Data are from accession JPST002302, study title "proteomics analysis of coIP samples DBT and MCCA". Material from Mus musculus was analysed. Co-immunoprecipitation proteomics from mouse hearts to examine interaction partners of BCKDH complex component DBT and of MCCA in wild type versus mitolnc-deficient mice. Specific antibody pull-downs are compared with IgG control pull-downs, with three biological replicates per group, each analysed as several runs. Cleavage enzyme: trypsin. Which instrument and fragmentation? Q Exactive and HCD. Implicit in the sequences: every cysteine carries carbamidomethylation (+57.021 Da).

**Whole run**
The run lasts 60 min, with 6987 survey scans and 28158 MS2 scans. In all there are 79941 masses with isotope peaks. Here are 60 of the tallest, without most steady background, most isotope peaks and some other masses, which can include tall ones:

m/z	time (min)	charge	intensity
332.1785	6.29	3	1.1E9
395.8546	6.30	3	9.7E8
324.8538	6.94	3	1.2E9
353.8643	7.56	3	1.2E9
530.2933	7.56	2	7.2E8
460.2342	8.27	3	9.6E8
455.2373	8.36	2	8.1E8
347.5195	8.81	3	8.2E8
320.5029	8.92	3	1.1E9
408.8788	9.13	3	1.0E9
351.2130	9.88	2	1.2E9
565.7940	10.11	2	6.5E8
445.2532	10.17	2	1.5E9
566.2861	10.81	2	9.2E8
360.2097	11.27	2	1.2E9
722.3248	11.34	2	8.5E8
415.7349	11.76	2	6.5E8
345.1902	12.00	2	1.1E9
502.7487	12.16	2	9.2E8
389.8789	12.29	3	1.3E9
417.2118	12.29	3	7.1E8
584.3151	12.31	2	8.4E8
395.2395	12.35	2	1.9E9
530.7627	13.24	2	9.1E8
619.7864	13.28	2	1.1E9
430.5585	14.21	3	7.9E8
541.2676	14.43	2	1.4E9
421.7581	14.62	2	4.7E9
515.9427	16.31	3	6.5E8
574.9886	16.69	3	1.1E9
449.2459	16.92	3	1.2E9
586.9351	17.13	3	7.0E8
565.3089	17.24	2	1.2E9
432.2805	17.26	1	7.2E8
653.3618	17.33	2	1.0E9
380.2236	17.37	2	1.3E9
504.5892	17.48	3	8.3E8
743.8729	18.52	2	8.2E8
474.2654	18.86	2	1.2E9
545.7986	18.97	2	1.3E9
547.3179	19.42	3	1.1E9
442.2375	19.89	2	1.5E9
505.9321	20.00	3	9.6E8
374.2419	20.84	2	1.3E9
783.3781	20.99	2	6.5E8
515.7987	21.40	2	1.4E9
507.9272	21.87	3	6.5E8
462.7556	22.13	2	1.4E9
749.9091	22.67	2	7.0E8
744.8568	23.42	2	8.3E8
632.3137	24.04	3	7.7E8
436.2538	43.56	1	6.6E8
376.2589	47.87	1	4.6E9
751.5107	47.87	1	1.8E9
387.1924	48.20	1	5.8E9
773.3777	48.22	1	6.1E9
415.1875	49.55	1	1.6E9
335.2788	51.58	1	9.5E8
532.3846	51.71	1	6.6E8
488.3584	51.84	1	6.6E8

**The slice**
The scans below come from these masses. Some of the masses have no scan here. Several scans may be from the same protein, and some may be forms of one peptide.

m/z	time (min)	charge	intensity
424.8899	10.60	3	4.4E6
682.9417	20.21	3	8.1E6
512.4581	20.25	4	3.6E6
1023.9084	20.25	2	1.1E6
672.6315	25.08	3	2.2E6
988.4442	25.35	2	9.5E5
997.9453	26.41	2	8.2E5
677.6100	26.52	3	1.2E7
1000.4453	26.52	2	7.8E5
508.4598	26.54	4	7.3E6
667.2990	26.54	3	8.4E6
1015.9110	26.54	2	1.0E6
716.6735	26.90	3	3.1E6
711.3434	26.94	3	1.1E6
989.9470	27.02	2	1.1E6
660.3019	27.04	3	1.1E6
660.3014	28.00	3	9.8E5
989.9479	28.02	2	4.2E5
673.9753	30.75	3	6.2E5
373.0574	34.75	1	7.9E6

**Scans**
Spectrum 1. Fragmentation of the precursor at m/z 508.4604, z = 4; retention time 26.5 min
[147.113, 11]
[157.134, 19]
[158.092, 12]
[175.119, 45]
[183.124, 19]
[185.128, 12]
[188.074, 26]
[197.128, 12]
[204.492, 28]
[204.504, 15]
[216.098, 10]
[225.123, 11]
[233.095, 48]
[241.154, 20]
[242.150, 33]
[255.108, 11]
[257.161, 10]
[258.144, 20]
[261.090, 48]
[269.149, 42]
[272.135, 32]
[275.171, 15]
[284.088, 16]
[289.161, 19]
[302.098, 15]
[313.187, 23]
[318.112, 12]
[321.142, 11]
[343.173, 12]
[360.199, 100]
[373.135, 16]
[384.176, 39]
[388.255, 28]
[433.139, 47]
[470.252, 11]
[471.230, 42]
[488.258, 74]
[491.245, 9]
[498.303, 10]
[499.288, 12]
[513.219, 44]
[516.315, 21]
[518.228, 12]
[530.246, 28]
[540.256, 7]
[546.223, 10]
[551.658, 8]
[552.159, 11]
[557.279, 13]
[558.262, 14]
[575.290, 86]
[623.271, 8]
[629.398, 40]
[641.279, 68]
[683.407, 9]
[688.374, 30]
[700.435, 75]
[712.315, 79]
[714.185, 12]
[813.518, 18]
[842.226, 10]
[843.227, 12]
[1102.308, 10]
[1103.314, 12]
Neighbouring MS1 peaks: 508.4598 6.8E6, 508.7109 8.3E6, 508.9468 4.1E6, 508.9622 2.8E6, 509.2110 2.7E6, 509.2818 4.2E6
Hits:
  MEGDLNEMEIQLSQANR and an iron(III) ion in place of three protons (+52.911 Da), position not fixed by the fragments: 90%
Protein: Myosin-6 (Myh6, Q02566)
Annotated peaks:
[147.113, 11] = ?
[157.134, 19] = ?
[158.092, 12] = y1-NH3
[175.119, 45] = y1
[183.124, 19] = ?
[185.128, 12] = ?
[188.074, 26] = ?
[197.128, 12] = ?
[204.492, 28] = ?
[204.504, 15] = ?
[216.098, 10] = int(SQ)
[225.123, 11] = ?
[233.095, 48] = a2
[241.154, 20] = ?
[242.150, 33] = int(IQ)
[255.108, 11] = ?
[257.161, 10] = ?
[258.144, 20] = ?
[261.090, 48] = b2
[269.149, 42] = ?
[272.135, 32] = y2-NH3
[275.171, 15] = ?
[284.088, 16] = int(EGD-H2O)
[289.161, 19] = y2
[302.098, 15] = int(EGD)
[313.187, 23] = ?
[318.112, 12] = b3
[321.142, 11] = ?
[343.173, 12] = y3-NH3
[360.199, 100] = y3
[373.135, 16] = ?
[384.176, 39] = ?
[388.255, 28] = ?
[433.139, 47] = b4
[470.252, 11] = ?
[471.230, 42] = y4-NH3
[488.258, 74] = y4
[491.245, 9] = ?
[498.303, 10] = ?
[499.288, 12] = ?
[513.219, 44] = ?
[516.315, 21] = ?
[518.228, 12] = a5
[530.246, 28] = ?
[540.256, 7] = ?
[546.223, 10] = b5
[551.658, 8] = ?
[552.159, 11] = ?
[557.279, 13] = y5-H2O
[558.262, 14] = y5-NH3
[575.290, 86] = y5
[623.271, 8] = ?
[629.398, 40] = ?
[641.279, 68] = ?
[683.407, 9] = ?
[688.374, 30] = y6
[700.435, 75] = ?
[712.315, 79] = ?
[714.185, 12] = ?
[813.518, 18] = ?
[842.226, 10] = b7
[843.227, 12] = ?
[1102.308, 10] = b9
[1103.314, 12] = b9+i

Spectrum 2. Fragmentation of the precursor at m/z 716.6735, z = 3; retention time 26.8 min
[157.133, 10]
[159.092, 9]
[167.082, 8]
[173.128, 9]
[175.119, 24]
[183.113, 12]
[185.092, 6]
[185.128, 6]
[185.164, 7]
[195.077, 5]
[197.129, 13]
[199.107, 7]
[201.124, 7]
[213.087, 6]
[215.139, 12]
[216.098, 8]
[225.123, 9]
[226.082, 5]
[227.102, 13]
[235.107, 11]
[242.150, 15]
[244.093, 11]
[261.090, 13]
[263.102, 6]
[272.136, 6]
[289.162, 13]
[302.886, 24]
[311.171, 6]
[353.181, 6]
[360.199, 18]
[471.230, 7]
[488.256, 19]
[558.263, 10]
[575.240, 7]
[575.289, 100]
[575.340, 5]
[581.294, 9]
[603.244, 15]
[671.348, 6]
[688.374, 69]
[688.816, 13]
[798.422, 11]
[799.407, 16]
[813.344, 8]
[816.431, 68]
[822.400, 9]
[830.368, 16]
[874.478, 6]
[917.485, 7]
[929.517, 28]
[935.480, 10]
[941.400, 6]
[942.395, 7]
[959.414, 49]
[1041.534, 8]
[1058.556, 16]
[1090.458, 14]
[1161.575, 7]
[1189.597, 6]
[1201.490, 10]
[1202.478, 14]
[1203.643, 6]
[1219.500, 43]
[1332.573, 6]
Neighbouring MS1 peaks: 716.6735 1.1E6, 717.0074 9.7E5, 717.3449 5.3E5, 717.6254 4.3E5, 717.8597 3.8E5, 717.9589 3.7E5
Compared with scan 1, this peptide measures about 117.19 Da heavier. Shared peaks include that scan's y1, y2, y3, y4, y5 and y6. Moved by the same mass: scan 1's b7 to 959.414 (b8 here), b9 to 1219.500 (b10 here).
Hits:
  [Delta:H(2)C(2)]-KM[Oxidation]EGDLNEMEIQLSQANR: 75%
Protein: Myosin-6 (Myh6, Q02566), if the peptide is right
Annotated peaks:
[157.133, 10] = ?
[159.092, 9] = ?
[167.082, 8] = ?
[173.128, 9] = int(LS-CO)
[175.119, 24] = y1
[183.113, 12] = int(LS-H2O)
[185.092, 6] = ?
[185.128, 6] = ?
[185.164, 7] = ?
[195.077, 5] = ?
[197.129, 13] = ?
[199.107, 7] = ?
[201.124, 7] = int(LS)
[213.087, 6] = ?
[215.139, 12] = ?
[216.098, 8] = int(SQ)
[225.123, 9] = ?
[226.082, 5] = int(NE-H2O)
[227.102, 13] = ?
[235.107, 11] = ?
[242.150, 15] = int(IQ)
[244.093, 11] = int(NE)
[261.090, 13] = int(EM)
[263.102, 6] = ?
[272.136, 6] = y2-NH3
[289.162, 13] = y2
[302.886, 24] = ?
[311.171, 6] = ?
[353.181, 6] = ?
[360.199, 18] = y3
[471.230, 7] = y4-NH3
[488.256, 19] = y4
[558.263, 10] = y5-NH3
[575.240, 7] = ?
[575.289, 100] = y5
[575.340, 5] = ?
[581.294, 9] = ?
[603.244, 15] = b5
[671.348, 6] = y6-NH3
[688.374, 69] = y6
[688.816, 13] = ?
[798.422, 11] = y7-H2O
[799.407, 16] = y7-NH3
[813.344, 8] = b7-NH3
[816.431, 68] = y7
[822.400, 9] = ?
[830.368, 16] = b7
[874.478, 6] = ?
[917.485, 7] = ?
[929.517, 28] = y8
[935.480, 10] = ?
[941.400, 6] = b8-H2O
[942.395, 7] = b8-NH3
[959.414, 49] = b8
[1041.534, 8] = y9-NH3
[1058.556, 16] = y9
[1090.458, 14] = b9
[1161.575, 7] = ?
[1189.597, 6] = y10
[1201.490, 10] = b10-H2O
[1202.478, 14] = b10-NH3
[1203.643, 6] = ?
[1219.500, 43] = b10
[1332.573, 6] = b11

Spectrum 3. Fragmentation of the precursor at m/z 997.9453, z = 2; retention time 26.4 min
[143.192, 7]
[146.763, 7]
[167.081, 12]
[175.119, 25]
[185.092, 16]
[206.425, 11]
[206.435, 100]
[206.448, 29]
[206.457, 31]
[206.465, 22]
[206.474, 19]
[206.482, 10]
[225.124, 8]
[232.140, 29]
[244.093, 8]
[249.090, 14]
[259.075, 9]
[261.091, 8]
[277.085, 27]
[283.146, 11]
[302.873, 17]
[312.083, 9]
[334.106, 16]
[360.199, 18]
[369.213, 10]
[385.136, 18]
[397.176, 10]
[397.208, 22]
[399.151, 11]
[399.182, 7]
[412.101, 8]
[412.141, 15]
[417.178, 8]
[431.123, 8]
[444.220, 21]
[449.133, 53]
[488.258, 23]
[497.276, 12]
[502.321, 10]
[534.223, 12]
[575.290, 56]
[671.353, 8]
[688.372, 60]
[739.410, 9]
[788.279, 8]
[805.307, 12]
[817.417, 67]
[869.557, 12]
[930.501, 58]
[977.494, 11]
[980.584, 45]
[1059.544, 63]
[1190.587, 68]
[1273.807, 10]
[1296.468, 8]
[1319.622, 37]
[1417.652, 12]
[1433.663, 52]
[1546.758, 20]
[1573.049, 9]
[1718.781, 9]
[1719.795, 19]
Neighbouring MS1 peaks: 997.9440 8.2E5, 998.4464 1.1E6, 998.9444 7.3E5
Relative to scan 1, the neutral mass is about 35.94 Da lighter. The peaks in common include that scan's y1, y3, y4, y5 and y6.
Hits:
  M[Oxidation]EGDLNEMEIQ[Deamidated]LSQANR: 99%
Protein: Myosin-6 (Myh6, Q02566)
Annotated peaks:
[143.192, 7] = ?
[146.763, 7] = ?
[167.081, 12] = ?
[175.119, 25] = y1
[185.092, 16] = ?
[206.425, 11] = ?
[206.435, 100] = ?
[206.448, 29] = ?
[206.457, 31] = ?
[206.465, 22] = ?
[206.474, 19] = ?
[206.482, 10] = ?
[225.124, 8] = ?
[232.140, 29] = ?
[244.093, 8] = int(NE)
[249.090, 14] = a2
[259.075, 9] = b2-H2O
[261.091, 8] = int(EM)
[277.085, 27] = b2
[283.146, 11] = ?
[302.873, 17] = ?
[312.083, 9] = ?
[334.106, 16] = b3
[360.199, 18] = y3
[369.213, 10] = ?
[385.136, 18] = b4-CH4SO
[397.176, 10] = ?
[397.208, 22] = ?
[399.151, 11] = ?
[399.182, 7] = ?
[412.101, 8] = ?
[412.141, 15] = ?
[417.178, 8] = ?
[431.123, 8] = b4-H2O
[444.220, 21] = ?
[449.133, 53] = b4
[488.258, 23] = y4
[497.276, 12] = ?
[502.321, 10] = ?
[534.223, 12] = ?
[575.290, 56] = y5
[671.353, 8] = y6-NH3
[688.372, 60] = y6
[739.410, 9] = ?
[788.279, 8] = b7-NH3
[805.307, 12] = b7
[817.417, 67] = y7
[869.557, 12] = ?
[930.501, 58] = y8
[977.494, 11] = ?
[980.584, 45] = ?
[1059.544, 63] = y9
[1190.587, 68] = y10
[1273.807, 10] = ?
[1296.468, 8] = ?
[1319.622, 37] = y11
[1417.652, 12] = ?
[1433.663, 52] = y12
[1546.758, 20] = y13
[1573.049, 9] = ?
[1718.781, 9] = ?
[1719.795, 19] = ?

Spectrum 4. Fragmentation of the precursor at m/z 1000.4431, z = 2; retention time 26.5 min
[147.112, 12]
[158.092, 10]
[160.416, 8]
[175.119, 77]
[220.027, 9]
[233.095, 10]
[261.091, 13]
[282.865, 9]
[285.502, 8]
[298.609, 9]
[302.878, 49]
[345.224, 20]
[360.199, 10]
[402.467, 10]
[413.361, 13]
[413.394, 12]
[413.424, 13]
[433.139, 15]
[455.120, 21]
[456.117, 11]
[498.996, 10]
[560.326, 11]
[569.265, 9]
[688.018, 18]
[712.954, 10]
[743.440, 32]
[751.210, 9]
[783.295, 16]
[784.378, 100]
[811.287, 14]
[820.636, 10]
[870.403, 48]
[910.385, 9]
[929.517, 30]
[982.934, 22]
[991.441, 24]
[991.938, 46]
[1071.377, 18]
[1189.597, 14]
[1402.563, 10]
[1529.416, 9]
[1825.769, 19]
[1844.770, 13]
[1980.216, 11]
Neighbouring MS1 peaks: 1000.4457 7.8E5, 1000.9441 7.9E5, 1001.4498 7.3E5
Hits:
  MEGDLNEMEIQLSQANR plus a sodium ion in place of a proton (+21.982 Da), site not determined: 40%
Protein: Myosin-6 (Myh6, Q02566), if the peptide is right
Annotated peaks:
[147.112, 12] = ?
[158.092, 10] = y1-NH3
[160.416, 8] = ?
[175.119, 77] = y1
[220.027, 9] = ?
[233.095, 10] = a2
[261.091, 13] = b2
[282.865, 9] = ?
[285.502, 8] = ?
[298.609, 9] = ?
[302.878, 49] = ?
[345.224, 20] = ?
[360.199, 10] = y3
[402.467, 10] = ?
[413.361, 13] = ?
[413.394, 12] = ?
[413.424, 13] = ?
[433.139, 15] = ?
[455.120, 21] = b4
[456.117, 11] = ?
[498.996, 10] = ?
[560.326, 11] = ?
[569.265, 9] = ?
[688.018, 18] = ?
[712.954, 10] = ?
[743.440, 32] = ?
[751.210, 9] = ?
[783.295, 16] = a7
[784.378, 100] = ?
[811.287, 14] = b7
[820.636, 10] = ?
[870.403, 48] = y15(2+)
[910.385, 9] = ?
[929.517, 30] = y8
[982.934, 22] = ?
[991.441, 24] = p-H2O(2+)
[991.938, 46] = p-NH3(2+)
[1071.377, 18] = b9
[1189.597, 14] = y10
[1402.563, 10] = ?
[1529.416, 9] = ?
[1825.769, 19] = b16
[1844.770, 13] = ?
[1980.216, 11] = ?

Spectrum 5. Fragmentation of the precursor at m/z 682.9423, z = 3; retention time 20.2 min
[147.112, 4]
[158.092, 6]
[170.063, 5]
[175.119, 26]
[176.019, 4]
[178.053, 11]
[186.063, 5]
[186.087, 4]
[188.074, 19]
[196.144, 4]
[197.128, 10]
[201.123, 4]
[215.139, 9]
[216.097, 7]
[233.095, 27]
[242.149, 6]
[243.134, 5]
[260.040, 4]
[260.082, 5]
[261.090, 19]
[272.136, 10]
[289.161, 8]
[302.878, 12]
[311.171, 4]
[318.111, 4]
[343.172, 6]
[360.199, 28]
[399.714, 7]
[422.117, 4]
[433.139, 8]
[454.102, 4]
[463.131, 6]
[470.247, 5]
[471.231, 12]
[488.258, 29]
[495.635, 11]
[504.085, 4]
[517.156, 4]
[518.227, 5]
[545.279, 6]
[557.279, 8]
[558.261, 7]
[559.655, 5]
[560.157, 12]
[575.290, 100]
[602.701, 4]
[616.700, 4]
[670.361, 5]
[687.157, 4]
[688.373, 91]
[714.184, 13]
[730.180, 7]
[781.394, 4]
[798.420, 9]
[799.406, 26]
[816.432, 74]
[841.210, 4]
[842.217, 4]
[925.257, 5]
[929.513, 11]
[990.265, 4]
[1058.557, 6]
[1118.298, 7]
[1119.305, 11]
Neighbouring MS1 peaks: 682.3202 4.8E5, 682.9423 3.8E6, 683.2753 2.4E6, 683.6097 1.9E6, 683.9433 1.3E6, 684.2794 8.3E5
Against scan 1, this peptide measures about 15.99 Da heavier. Shared peaks include that scan's b3, b7, y1, y2, y3, y4, y5 and y6. Shifted by that mass: that scan's b9 to 1118.298.
Hits:
  MEGDLNEM[Oxidation]EIQLSQANR, carrying an iron(III) ion in place of three protons (+52.911 Da) at an undetermined site: 90%
Protein: Myosin-6 (Myh6, Q02566)
Annotated peaks:
[147.112, 4] = ?
[158.092, 6] = y1-NH3
[170.063, 5] = ?
[175.119, 26] = y1
[176.019, 4] = ?
[178.053, 11] = ?
[186.063, 5] = ?
[186.087, 4] = int(AN)
[188.074, 19] = ?
[196.144, 4] = ?
[197.128, 10] = ?
[201.123, 4] = int(LS)
[215.139, 9] = int(EI-CO)
[216.097, 7] = int(SQ)
[233.095, 27] = a2
[242.149, 6] = int(IQ)
[243.134, 5] = int(EI)
[260.040, 4] = ?
[260.082, 5] = ?
[261.090, 19] = b2
[272.136, 10] = y2-NH3
[289.161, 8] = y2
[302.878, 12] = ?
[311.171, 4] = ?
[318.111, 4] = b3
[343.172, 6] = y3-NH3
[360.199, 28] = y3
[399.714, 7] = y7-H2O(2+)
[422.117, 4] = ?
[433.139, 8] = ?
[454.102, 4] = ?
[463.131, 6] = ?
[470.247, 5] = y4-H2O
[471.231, 12] = y4-NH3
[488.258, 29] = y4
[495.635, 11] = ?
[504.085, 4] = ?
[517.156, 4] = ?
[518.227, 5] = int(M[Oxidation]EIQ)
[545.279, 6] = ?
[557.279, 8] = y5-H2O
[558.261, 7] = y5-NH3
[559.655, 5] = ?
[560.157, 12] = ?
[575.290, 100] = y5
[602.701, 4] = ?
[616.700, 4] = ?
[670.361, 5] = y6-H2O
[687.157, 4] = ?
[688.373, 91] = y6
[714.184, 13] = ?
[730.180, 7] = ?
[781.394, 4] = ?
[798.420, 9] = y7-H2O
[799.406, 26] = y7-NH3
[816.432, 74] = y7
[841.210, 4] = ?
[842.217, 4] = b7
[925.257, 5] = b8-CH4SO
[929.513, 11] = y8
[990.265, 4] = ?
[1058.557, 6] = y9
[1118.298, 7] = b9
[1119.305, 11] = ?

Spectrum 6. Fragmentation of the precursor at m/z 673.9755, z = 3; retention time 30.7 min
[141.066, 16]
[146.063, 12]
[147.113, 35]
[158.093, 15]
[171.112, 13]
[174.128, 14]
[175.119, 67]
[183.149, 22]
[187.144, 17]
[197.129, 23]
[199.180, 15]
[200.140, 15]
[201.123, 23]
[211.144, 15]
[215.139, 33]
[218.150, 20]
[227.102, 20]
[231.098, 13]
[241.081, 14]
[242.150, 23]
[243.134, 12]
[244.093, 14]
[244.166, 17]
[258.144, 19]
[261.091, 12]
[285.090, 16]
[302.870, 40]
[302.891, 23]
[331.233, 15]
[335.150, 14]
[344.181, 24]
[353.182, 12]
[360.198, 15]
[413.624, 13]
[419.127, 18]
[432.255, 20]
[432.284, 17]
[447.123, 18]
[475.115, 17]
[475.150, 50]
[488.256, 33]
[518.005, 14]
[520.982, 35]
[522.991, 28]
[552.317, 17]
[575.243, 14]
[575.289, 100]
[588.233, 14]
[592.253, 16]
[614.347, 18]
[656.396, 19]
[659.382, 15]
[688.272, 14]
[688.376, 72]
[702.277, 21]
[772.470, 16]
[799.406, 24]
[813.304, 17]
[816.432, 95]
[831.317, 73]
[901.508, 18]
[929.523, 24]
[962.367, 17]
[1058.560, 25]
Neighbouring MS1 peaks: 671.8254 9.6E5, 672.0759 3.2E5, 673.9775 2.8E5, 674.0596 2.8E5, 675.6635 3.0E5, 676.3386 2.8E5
Compared with scan 1, the neutral mass is about 10.91 Da lighter. Shared peaks include scan 1's y1, y3, y4, y5 and y6. Moved by the same mass: scan 1's b7 to 831.317.
Hits:
  [Acetyl]-MEGDLNEMEIQLSQANR: 70%
Protein: Myosin-6 (Myh6, Q02566), if the peptide is right
Annotated peaks:
[141.066, 16] = ?
[146.063, 12] = a1
[147.113, 35] = ?
[158.093, 15] = y1-NH3
[171.112, 13] = ?
[174.128, 14] = ?
[175.119, 67] = y1
[183.149, 22] = ?
[187.144, 17] = ?
[197.129, 23] = ?
[199.180, 15] = ?
[200.140, 15] = ?
[201.123, 23] = int(LS)
[211.144, 15] = ?
[215.139, 33] = int(EI-CO)
[218.150, 20] = ?
[227.102, 20] = ?
[231.098, 13] = ?
[241.081, 14] = ?
[242.150, 23] = int(IQ)
[243.134, 12] = int(EI)
[244.093, 14] = int(NE)
[244.166, 17] = ?
[258.144, 19] = ?
[261.091, 12] = int(EM)
[285.090, 16] = b2-H2O
[302.870, 40] = ?
[302.891, 23] = ?
[331.233, 15] = ?
[335.150, 14] = ?
[344.181, 24] = ?
[353.182, 12] = ?
[360.198, 15] = y3
[413.624, 13] = ?
[419.127, 18] = ?
[432.255, 20] = ?
[432.284, 17] = ?
[447.123, 18] = ?
[475.115, 17] = ?
[475.150, 50] = b4
[488.256, 33] = y4
[518.005, 14] = ?
[520.982, 35] = ?
[522.991, 28] = ?
[552.317, 17] = ?
[575.243, 14] = ?
[575.289, 100] = y5
[588.233, 14] = b5
[592.253, 16] = ?
[614.347, 18] = ?
[656.396, 19] = ?
[659.382, 15] = ?
[688.272, 14] = ?
[688.376, 72] = y6
[702.277, 21] = b6
[772.470, 16] = ?
[799.406, 24] = y7-NH3
[813.304, 17] = b7-H2O
[816.432, 95] = y7
[831.317, 73] = b7
[901.508, 18] = ?
[929.523, 24] = y8
[962.367, 17] = b8
[1058.560, 25] = y9

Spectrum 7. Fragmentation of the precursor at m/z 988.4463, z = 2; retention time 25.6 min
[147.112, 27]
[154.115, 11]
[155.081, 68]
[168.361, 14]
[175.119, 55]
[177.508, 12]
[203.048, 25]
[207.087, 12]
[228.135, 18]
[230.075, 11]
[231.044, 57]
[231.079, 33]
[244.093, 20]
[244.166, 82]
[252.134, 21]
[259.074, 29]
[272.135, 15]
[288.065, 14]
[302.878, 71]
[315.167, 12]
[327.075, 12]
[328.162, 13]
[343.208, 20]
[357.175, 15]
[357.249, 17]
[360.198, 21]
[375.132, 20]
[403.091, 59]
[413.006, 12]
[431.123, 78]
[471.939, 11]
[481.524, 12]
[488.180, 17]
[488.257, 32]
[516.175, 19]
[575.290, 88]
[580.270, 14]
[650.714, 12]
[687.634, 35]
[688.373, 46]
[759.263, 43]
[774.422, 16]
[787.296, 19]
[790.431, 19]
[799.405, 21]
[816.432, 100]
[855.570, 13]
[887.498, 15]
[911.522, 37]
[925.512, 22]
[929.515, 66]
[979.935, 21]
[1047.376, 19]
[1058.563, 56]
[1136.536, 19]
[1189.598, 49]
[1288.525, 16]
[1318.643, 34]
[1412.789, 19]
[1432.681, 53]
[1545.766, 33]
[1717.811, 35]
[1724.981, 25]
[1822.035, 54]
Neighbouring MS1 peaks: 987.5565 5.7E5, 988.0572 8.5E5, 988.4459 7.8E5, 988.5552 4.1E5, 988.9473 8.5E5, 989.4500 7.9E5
Compared with scan 3, this peptide measures about 19.00 Da lighter. Recurring here: scan 3's y1, y3, y4, y5 and y6.
Hits:
  M[Oxidation]E[Dehydrated]GDLNEMEIQLSQANR: 85%
Protein: Myosin-6 (Myh6, Q02566)
Annotated peaks:
[147.112, 27] = ?
[154.115, 11] = ?
[155.081, 68] = ?
[168.361, 14] = ?
[175.119, 55] = y1
[177.508, 12] = ?
[203.048, 25] = ?
[207.087, 12] = ?
[228.135, 18] = int(LN)
[230.075, 11] = ?
[231.044, 57] = ?
[231.079, 33] = a2
[244.093, 20] = int(NE)
[244.166, 82] = ?
[252.134, 21] = ?
[259.074, 29] = b2
[272.135, 15] = y2-NH3
[288.065, 14] = ?
[302.878, 71] = ?
[315.167, 12] = ?
[327.075, 12] = ?
[328.162, 13] = ?
[343.208, 20] = ?
[357.175, 15] = int(LNE)
[357.249, 17] = ?
[360.198, 21] = y3
[375.132, 20] = int(NEM)
[403.091, 59] = ?
[413.006, 12] = ?
[431.123, 78] = b4
[471.939, 11] = ?
[481.524, 12] = ?
[488.180, 17] = ?
[488.257, 32] = y4
[516.175, 19] = ?
[575.290, 88] = y5
[580.270, 14] = ?
[650.714, 12] = ?
[687.634, 35] = ?
[688.373, 46] = y6
[759.263, 43] = ?
[774.422, 16] = ?
[787.296, 19] = b7
[790.431, 19] = ?
[799.405, 21] = y7-NH3
[816.432, 100] = y7
[855.570, 13] = ?
[887.498, 15] = ?
[911.522, 37] = ?
[925.512, 22] = ?
[929.515, 66] = y8
[979.935, 21] = p-NH3(2+)
[1047.376, 19] = b9
[1058.563, 56] = y9
[1136.536, 19] = ?
[1189.598, 49] = y10
[1288.525, 16] = b11
[1318.643, 34] = y11
[1412.789, 19] = ?
[1432.681, 53] = y12
[1545.766, 33] = y13
[1717.811, 35] = y15
[1724.981, 25] = ?
[1822.035, 54] = ?

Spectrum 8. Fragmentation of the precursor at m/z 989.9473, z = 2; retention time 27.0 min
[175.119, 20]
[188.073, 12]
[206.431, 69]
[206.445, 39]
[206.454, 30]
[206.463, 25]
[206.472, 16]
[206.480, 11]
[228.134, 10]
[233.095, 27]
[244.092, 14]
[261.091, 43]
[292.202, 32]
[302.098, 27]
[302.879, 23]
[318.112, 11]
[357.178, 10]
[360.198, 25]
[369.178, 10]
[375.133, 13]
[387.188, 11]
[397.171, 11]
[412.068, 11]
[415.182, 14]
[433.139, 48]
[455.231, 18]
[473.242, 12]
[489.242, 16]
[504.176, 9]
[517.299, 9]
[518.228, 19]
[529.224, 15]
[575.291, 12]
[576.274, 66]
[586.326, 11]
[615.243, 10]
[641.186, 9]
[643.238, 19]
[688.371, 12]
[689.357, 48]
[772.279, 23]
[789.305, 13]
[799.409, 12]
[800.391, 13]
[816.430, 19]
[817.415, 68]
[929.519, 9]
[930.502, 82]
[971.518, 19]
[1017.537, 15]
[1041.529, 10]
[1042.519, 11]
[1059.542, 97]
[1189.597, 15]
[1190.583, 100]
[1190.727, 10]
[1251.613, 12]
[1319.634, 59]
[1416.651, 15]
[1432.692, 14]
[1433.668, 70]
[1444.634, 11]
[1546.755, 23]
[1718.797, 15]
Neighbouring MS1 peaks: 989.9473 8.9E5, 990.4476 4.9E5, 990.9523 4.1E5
Compared with scan 3, this peptide measures about 16.00 Da lighter. Shared peaks include scan 3's y3, y7, y8, y9, y10, y11, y12 and y13. Shifted by that mass: that scan's b2 to 261.091, b3 to 318.112, b4 to 433.139, b7 to 789.305.
Hits:
  MEGDLNEMEIQLSQ[Deamidated]ANR: 95%
Protein: Myosin-6 (Myh6, Q02566)
Annotated peaks:
[175.119, 20] = y1
[188.073, 12] = ?
[206.431, 69] = ?
[206.445, 39] = ?
[206.454, 30] = ?
[206.463, 25] = ?
[206.472, 16] = ?
[206.480, 11] = ?
[228.134, 10] = int(LN)
[233.095, 27] = a2
[244.092, 14] = int(NE)
[261.091, 43] = b2
[292.202, 32] = ?
[302.098, 27] = int(EGD)
[302.879, 23] = ?
[318.112, 11] = b3
[357.178, 10] = int(LNE)
[360.198, 25] = y3
[369.178, 10] = ?
[375.133, 13] = int(NEM)
[387.188, 11] = ?
[397.171, 11] = ?
[412.068, 11] = ?
[415.182, 14] = int(EGDL)
[433.139, 48] = b4
[455.231, 18] = ?
[473.242, 12] = ?
[489.242, 16] = y4
[504.176, 9] = int(NEME)
[517.299, 9] = ?
[518.228, 19] = ?
[529.224, 15] = ?
[575.291, 12] = ?
[576.274, 66] = y5
[586.326, 11] = ?
[615.243, 10] = ?
[641.186, 9] = ?
[643.238, 19] = b6-NH3
[688.371, 12] = ?
[689.357, 48] = y6
[772.279, 23] = b7-NH3
[789.305, 13] = b7
[799.409, 12] = y7-H2O
[800.391, 13] = y7-NH3
[816.430, 19] = ?
[817.415, 68] = y7
[929.519, 9] = ?
[930.502, 82] = y8
[971.518, 19] = ?
[1017.537, 15] = ?
[1041.529, 10] = y9-H2O
[1042.519, 11] = y9-NH3
[1059.542, 97] = y9
[1189.597, 15] = ?
[1190.583, 100] = y10
[1190.727, 10] = ?
[1251.613, 12] = ?
[1319.634, 59] = y11
[1416.651, 15] = y12-NH3
[1432.692, 14] = ?
[1433.668, 70] = y12
[1444.634, 11] = ?
[1546.755, 23] = y13
[1718.797, 15] = y15

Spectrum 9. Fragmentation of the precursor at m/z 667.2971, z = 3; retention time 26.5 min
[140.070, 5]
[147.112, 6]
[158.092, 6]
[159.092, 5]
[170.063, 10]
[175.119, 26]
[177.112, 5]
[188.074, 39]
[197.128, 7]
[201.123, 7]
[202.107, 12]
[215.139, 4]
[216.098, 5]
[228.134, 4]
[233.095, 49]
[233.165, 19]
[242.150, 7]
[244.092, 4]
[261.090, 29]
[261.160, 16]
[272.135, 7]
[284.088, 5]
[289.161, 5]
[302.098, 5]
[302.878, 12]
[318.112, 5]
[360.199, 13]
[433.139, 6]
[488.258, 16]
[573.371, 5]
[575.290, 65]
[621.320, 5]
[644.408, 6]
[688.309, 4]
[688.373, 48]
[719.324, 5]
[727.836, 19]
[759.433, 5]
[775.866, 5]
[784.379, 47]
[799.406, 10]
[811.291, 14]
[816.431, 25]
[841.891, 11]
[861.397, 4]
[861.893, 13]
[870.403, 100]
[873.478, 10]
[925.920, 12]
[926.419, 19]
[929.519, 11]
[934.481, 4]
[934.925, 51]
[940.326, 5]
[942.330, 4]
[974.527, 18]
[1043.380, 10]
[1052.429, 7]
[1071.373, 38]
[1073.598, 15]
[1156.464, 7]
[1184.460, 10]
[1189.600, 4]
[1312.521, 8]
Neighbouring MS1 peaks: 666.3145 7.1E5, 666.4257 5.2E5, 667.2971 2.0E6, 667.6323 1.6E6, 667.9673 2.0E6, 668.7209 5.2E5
Relative to scan 8, this peptide measures about 20.99 Da heavier. Shared peaks include scan 8's b2, b3, b4, y1 and y3.
Hits:
  MEGDLNEMEIQLSQANR + a sodium ion in place of a proton (+21.982 Da) (site open): 90%
Protein: Myosin-6 (Myh6, Q02566)
Annotated peaks:
[140.070, 5] = ?
[147.112, 6] = ?
[158.092, 6] = y1-NH3
[159.092, 5] = ?
[170.063, 10] = ?
[175.119, 26] = y1
[177.112, 5] = ?
[188.074, 39] = ?
[197.128, 7] = ?
[201.123, 7] = int(LS)
[202.107, 12] = ?
[215.139, 4] = ?
[216.098, 5] = int(SQ)
[228.134, 4] = int(LN)
[233.095, 49] = a2
[233.165, 19] = ?
[242.150, 7] = int(IQ)
[244.092, 4] = ?
[261.090, 29] = b2
[261.160, 16] = ?
[272.135, 7] = y2-NH3
[284.088, 5] = int(EGD-H2O)
[289.161, 5] = y2
[302.098, 5] = int(EGD)
[302.878, 12] = ?
[318.112, 5] = b3
[360.199, 13] = y3
[433.139, 6] = b4
[488.258, 16] = y4
[573.371, 5] = ?
[575.290, 65] = y5
[621.320, 5] = ?
[644.408, 6] = ?
[688.309, 4] = ?
[688.373, 48] = y6
[719.324, 5] = y12-NH3(2+)
[727.836, 19] = y12(2+)
[759.433, 5] = ?
[775.866, 5] = y13-NH3(2+)
[784.379, 47] = y13(2+)
[799.406, 10] = y7-NH3
[811.291, 14] = b7
[816.431, 25] = y7
[841.891, 11] = y14(2+)
[861.397, 4] = y15-H2O(2+)
[861.893, 13] = y15-NH3(2+)
[870.403, 100] = y15(2+)
[873.478, 10] = ?
[925.920, 12] = y16-H2O(2+)
[926.419, 19] = y16-NH3(2+)
[929.519, 11] = y8
[934.481, 4] = ?
[934.925, 51] = y16(2+)
[940.326, 5] = ?
[942.330, 4] = b8
[974.527, 18] = ?
[1043.380, 10] = a9
[1052.429, 7] = ?
[1071.373, 38] = b9
[1073.598, 15] = ?
[1156.464, 7] = a10
[1184.460, 10] = b10
[1189.600, 4] = y10
[1312.521, 8] = b11

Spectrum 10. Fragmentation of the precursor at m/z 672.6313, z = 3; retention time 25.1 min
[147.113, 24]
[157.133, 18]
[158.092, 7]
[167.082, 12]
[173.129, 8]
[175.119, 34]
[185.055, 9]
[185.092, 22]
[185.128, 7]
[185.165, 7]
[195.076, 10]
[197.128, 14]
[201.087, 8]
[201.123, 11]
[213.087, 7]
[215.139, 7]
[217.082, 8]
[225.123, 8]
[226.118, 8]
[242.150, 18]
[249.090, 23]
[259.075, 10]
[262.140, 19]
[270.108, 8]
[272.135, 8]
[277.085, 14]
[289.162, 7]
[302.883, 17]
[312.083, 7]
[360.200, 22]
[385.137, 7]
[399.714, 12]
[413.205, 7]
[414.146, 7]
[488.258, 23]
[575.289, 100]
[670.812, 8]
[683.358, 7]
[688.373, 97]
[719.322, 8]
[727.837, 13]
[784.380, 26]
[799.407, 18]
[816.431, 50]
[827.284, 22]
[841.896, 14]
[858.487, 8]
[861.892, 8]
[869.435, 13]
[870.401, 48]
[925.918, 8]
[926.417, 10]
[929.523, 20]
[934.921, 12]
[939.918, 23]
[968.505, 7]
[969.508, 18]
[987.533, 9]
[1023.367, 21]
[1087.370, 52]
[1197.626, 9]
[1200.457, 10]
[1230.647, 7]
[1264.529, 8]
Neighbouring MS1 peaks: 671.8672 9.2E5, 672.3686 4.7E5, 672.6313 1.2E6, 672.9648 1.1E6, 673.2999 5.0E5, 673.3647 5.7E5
Compared with scan 9, this peptide measures about 16.00 Da heavier. Shared peaks include scan 9's y6, y7, y8, y12(2+), y13(2+), y14(2+), y15(2+) and y16(2+). Shifted by that mass: that scan's b2 to 277.085, b7 to 827.284, b9 to 1087.370, b10 to 1200.457.
Hits:
  M[Oxidation]EGDLNEMEIQLSQANR + a sodium ion in place of a proton (+21.982 Da) (site open): 90%
Protein: Myosin-6 (Myh6, Q02566)
Annotated peaks:
[147.113, 24] = ?
[157.133, 18] = ?
[158.092, 7] = y1-NH3
[167.082, 12] = ?
[173.129, 8] = int(LS-CO)
[175.119, 34] = y1
[185.055, 9] = ?
[185.092, 22] = ?
[185.128, 7] = ?
[185.165, 7] = ?
[195.076, 10] = ?
[197.128, 14] = ?
[201.087, 8] = ?
[201.123, 11] = int(LS)
[213.087, 7] = b2-CH4SO
[215.139, 7] = ?
[217.082, 8] = ?
[225.123, 8] = ?
[226.118, 8] = ?
[242.150, 18] = int(IQ)
[249.090, 23] = a2
[259.075, 10] = b2-H2O
[262.140, 19] = ?
[270.108, 8] = b3-CH4SO
[272.135, 8] = y2-NH3
[277.085, 14] = b2
[289.162, 7] = y2
[302.883, 17] = ?
[312.083, 7] = ?
[360.200, 22] = y3
[385.137, 7] = b4-CH4SO
[399.714, 12] = y7-H2O(2+)
[413.205, 7] = ?
[414.146, 7] = ?
[488.258, 23] = y4
[575.289, 100] = y5
[670.812, 8] = y11(2+)
[683.358, 7] = ?
[688.373, 97] = y6
[719.322, 8] = y12-NH3(2+)
[727.837, 13] = y12(2+)
[784.380, 26] = y13(2+)
[799.407, 18] = y7-NH3
[816.431, 50] = y7
[827.284, 22] = b7
[841.896, 14] = y14(2+)
[858.487, 8] = ?
[861.892, 8] = y15-NH3(2+)
[869.435, 13] = ?
[870.401, 48] = y15(2+)
[925.918, 8] = y16-H2O(2+)
[926.417, 10] = y16-NH3(2+)
[929.523, 20] = y8
[934.921, 12] = y16(2+)
[939.918, 23] = ?
[968.505, 7] = ?
[969.508, 18] = ?
[987.533, 9] = ?
[1023.367, 21] = b9-CH4SO
[1087.370, 52] = b9
[1197.626, 9] = ?
[1200.457, 10] = b10
[1230.647, 7] = ?
[1264.529, 8] = ?

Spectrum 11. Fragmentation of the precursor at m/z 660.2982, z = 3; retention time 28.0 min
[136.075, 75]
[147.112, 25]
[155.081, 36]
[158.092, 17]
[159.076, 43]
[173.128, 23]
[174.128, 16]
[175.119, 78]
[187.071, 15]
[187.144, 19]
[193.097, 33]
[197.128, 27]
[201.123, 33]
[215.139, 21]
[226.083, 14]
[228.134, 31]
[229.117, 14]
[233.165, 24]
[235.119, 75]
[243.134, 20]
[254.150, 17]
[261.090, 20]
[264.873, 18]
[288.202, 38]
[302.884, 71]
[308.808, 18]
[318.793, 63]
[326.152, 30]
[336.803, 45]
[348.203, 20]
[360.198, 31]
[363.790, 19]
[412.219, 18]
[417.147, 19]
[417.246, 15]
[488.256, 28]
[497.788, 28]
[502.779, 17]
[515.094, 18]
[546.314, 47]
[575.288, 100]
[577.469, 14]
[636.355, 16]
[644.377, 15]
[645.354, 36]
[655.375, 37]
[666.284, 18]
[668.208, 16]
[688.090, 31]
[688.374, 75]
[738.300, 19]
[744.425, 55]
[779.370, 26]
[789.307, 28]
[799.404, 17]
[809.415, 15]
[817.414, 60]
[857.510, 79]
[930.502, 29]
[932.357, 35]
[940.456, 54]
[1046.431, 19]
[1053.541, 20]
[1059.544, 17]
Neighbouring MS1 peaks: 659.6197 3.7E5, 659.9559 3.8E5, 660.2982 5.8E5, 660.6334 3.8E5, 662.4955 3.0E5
The same neutral mass as scan 8, at another charge. A modification may sit on another residue here, which would move the fragments between the two sites. Recurring here: scan 8's b2, b7, y1, y3, y7, y8 and y9.
Hits:
  MEGDLNEMEIQ[Deamidated]LSQANR: 99%
Protein: Myosin-6 (Myh6, Q02566)
Annotated peaks:
[136.075, 75] = ?
[147.112, 25] = ?
[155.081, 36] = ?
[158.092, 17] = y1-NH3
[159.076, 43] = ?
[173.128, 23] = ?
[174.128, 16] = ?
[175.119, 78] = y1
[187.071, 15] = ?
[187.144, 19] = ?
[193.097, 33] = ?
[197.128, 27] = ?
[201.123, 33] = ?
[215.139, 21] = ?
[226.083, 14] = ?
[228.134, 31] = ?
[229.117, 14] = ?
[233.165, 24] = ?
[235.119, 75] = ?
[243.134, 20] = ?
[254.150, 17] = ?
[261.090, 20] = b2
[264.873, 18] = ?
[288.202, 38] = ?
[302.884, 71] = ?
[308.808, 18] = ?
[318.793, 63] = ?
[326.152, 30] = ?
[336.803, 45] = ?
[348.203, 20] = ?
[360.198, 31] = y3
[363.790, 19] = ?
[412.219, 18] = ?
[417.147, 19] = ?
[417.246, 15] = ?
[488.256, 28] = y4
[497.788, 28] = ?
[502.779, 17] = ?
[515.094, 18] = ?
[546.314, 47] = ?
[575.288, 100] = y5
[577.469, 14] = ?
[636.355, 16] = ?
[644.377, 15] = ?
[645.354, 36] = ?
[655.375, 37] = ?
[666.284, 18] = ?
[668.208, 16] = ?
[688.090, 31] = ?
[688.374, 75] = y6
[738.300, 19] = ?
[744.425, 55] = ?
[779.370, 26] = ?
[789.307, 28] = b7
[799.404, 17] = y7-H2O
[809.415, 15] = ?
[817.414, 60] = y7
[857.510, 79] = ?
[930.502, 29] = y8
[932.357, 35] = ?
[940.456, 54] = ?
[1046.431, 19] = ?
[1053.541, 20] = ?
[1059.544, 17] = y9

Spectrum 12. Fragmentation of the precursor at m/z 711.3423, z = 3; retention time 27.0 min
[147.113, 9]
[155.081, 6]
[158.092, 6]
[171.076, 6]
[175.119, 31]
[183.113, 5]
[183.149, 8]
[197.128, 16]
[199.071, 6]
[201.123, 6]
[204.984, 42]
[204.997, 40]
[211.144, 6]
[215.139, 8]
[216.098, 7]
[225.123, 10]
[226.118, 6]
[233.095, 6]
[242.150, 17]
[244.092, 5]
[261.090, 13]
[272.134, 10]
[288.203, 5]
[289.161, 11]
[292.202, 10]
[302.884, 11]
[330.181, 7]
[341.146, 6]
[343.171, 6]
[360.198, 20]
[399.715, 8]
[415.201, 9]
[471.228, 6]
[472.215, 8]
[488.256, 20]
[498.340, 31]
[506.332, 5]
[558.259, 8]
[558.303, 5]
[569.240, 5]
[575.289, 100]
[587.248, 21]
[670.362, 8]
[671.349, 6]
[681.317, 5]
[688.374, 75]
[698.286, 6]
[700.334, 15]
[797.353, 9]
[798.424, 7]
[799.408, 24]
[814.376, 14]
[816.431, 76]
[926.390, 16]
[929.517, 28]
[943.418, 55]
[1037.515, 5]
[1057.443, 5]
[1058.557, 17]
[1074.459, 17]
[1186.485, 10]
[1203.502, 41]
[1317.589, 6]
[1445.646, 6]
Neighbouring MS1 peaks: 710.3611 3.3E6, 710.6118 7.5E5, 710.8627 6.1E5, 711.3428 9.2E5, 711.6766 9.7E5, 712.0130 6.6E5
Relative to scan 1, this peptide measures about 101.19 Da heavier. Shared peaks include that scan's y1, y2, y3, y4, y5 and y6. Moved by the same mass: that scan's b7 to 943.418 (b8 here), b9 to 1203.502 (b10 here).
Hits:
  [Delta:H(2)C(2)]-KMEGDLNEMEIQLSQANR: 85%
Protein: Myosin-6 (Myh6, Q02566)
Annotated peaks:
[147.113, 9] = ?
[155.081, 6] = ?
[158.092, 6] = y1-NH3
[171.076, 6] = ?
[175.119, 31] = y1
[183.113, 5] = int(LS-H2O)
[183.149, 8] = ?
[197.128, 16] = ?
[199.071, 6] = ?
[201.123, 6] = int(LS)
[204.984, 42] = ?
[204.997, 40] = ?
[211.144, 6] = ?
[215.139, 8] = ?
[216.098, 7] = int(SQ)
[225.123, 10] = ?
[226.118, 6] = ?
[233.095, 6] = int(ME-CO)
[242.150, 17] = int(IQ)
[244.092, 5] = int(NE)
[261.090, 13] = int(ME)
[272.134, 10] = y2-NH3
[288.203, 5] = ?
[289.161, 11] = y2
[292.202, 10] = ?
[302.884, 11] = ?
[330.181, 7] = ?
[341.146, 6] = ?
[343.171, 6] = y3-NH3
[360.198, 20] = y3
[399.715, 8] = y7-H2O(2+)
[415.201, 9] = b3
[471.228, 6] = y4-NH3
[472.215, 8] = ?
[488.256, 20] = y4
[498.340, 31] = ?
[506.332, 5] = ?
[558.259, 8] = y5-NH3
[558.303, 5] = ?
[569.240, 5] = b5-H2O
[575.289, 100] = y5
[587.248, 21] = b5
[670.362, 8] = y6-H2O
[671.349, 6] = y6-NH3
[681.317, 5] = ?
[688.374, 75] = y6
[698.286, 6] = ?
[700.334, 15] = b6
[797.353, 9] = b7-NH3
[798.424, 7] = y7-H2O
[799.408, 24] = y7-NH3
[814.376, 14] = b7
[816.431, 76] = y7
[926.390, 16] = b8-NH3
[929.517, 28] = y8
[943.418, 55] = b8
[1037.515, 5] = ?
[1057.443, 5] = ?
[1058.557, 17] = y9
[1074.459, 17] = b9
[1186.485, 10] = b10-NH3
[1203.502, 41] = b10
[1317.589, 6] = ?
[1445.646, 6] = ?

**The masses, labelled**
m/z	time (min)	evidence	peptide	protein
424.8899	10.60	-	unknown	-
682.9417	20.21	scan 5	MEGDLNEM[Oxidation]EIQLSQANR plus an iron(III) ion in place of three protons (+52.911 Da), site not determined	Myh6
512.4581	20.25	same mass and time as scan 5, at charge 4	MEGDLNEM[Oxidation]EIQLSQANR + an iron(III) ion in place of three protons (+52.911 Da) (site open)	Myh6
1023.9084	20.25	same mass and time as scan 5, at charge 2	MEGDLNEM[Oxidation]EIQLSQANR with an iron(III) ion in place of three protons (+52.911 Da) (unlocalised)	Myh6
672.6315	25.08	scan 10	M[Oxidation]EGDLNEMEIQLSQANR with a sodium ion in place of a proton (+21.982 Da) (unlocalised)	Myh6
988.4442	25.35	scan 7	M[Oxidation]E[Dehydrated]GDLNEMEIQLSQANR	Myh6
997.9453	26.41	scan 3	M[Oxidation]EGDLNEMEIQ[Deamidated]LSQANR	Myh6
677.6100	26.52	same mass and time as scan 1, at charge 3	MEGDLNEMEIQLSQANR plus an iron(III) ion in place of three protons (+52.911 Da), site not determined	Myh6
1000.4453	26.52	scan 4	MEGDLNEMEIQLSQANR with a sodium ion in place of a proton (+21.982 Da); the site is not settled (only a guess)	Myh6, if the peptide is right
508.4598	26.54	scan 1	MEGDLNEMEIQLSQANR, carrying an iron(III) ion in place of three protons (+52.911 Da) at an undetermined site	Myh6
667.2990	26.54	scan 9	MEGDLNEMEIQLSQANR and a sodium ion in place of a proton (+21.982 Da), position not fixed by the fragments	Myh6
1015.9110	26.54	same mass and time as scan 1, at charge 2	MEGDLNEMEIQLSQANR plus an iron(III) ion in place of three protons (+52.911 Da), site not determined	Myh6
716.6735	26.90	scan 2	[Delta:H(2)C(2)]-KM[Oxidation]EGDLNEMEIQLSQANR (uncertain)	Myh6, if the peptide is right
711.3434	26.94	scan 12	[Delta:H(2)C(2)]-KMEGDLNEMEIQLSQANR	Myh6
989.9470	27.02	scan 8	MEGDLNEMEIQLSQ[Deamidated]ANR	Myh6
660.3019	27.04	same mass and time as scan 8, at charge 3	MEGDLNEMEIQLSQ[Deamidated]ANR	Myh6
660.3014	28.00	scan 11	MEGDLNEMEIQ[Deamidated]LSQANR	Myh6
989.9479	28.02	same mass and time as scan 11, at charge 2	MEGDLNEMEIQ[Deamidated]LSQANR	Myh6
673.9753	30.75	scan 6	[Acetyl]-MEGDLNEMEIQLSQANR (uncertain)	Myh6, if the peptide is right
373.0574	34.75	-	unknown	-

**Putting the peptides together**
- Scans 1, 3, 5, 7, 8, 9, 10, 11 and 12: 2 peptides of Myosin-6 (Myh6, Q02566). These scans cover residues 1619-1636 of its 1938 residues. Scans 2, 4 and 6 may belong here too.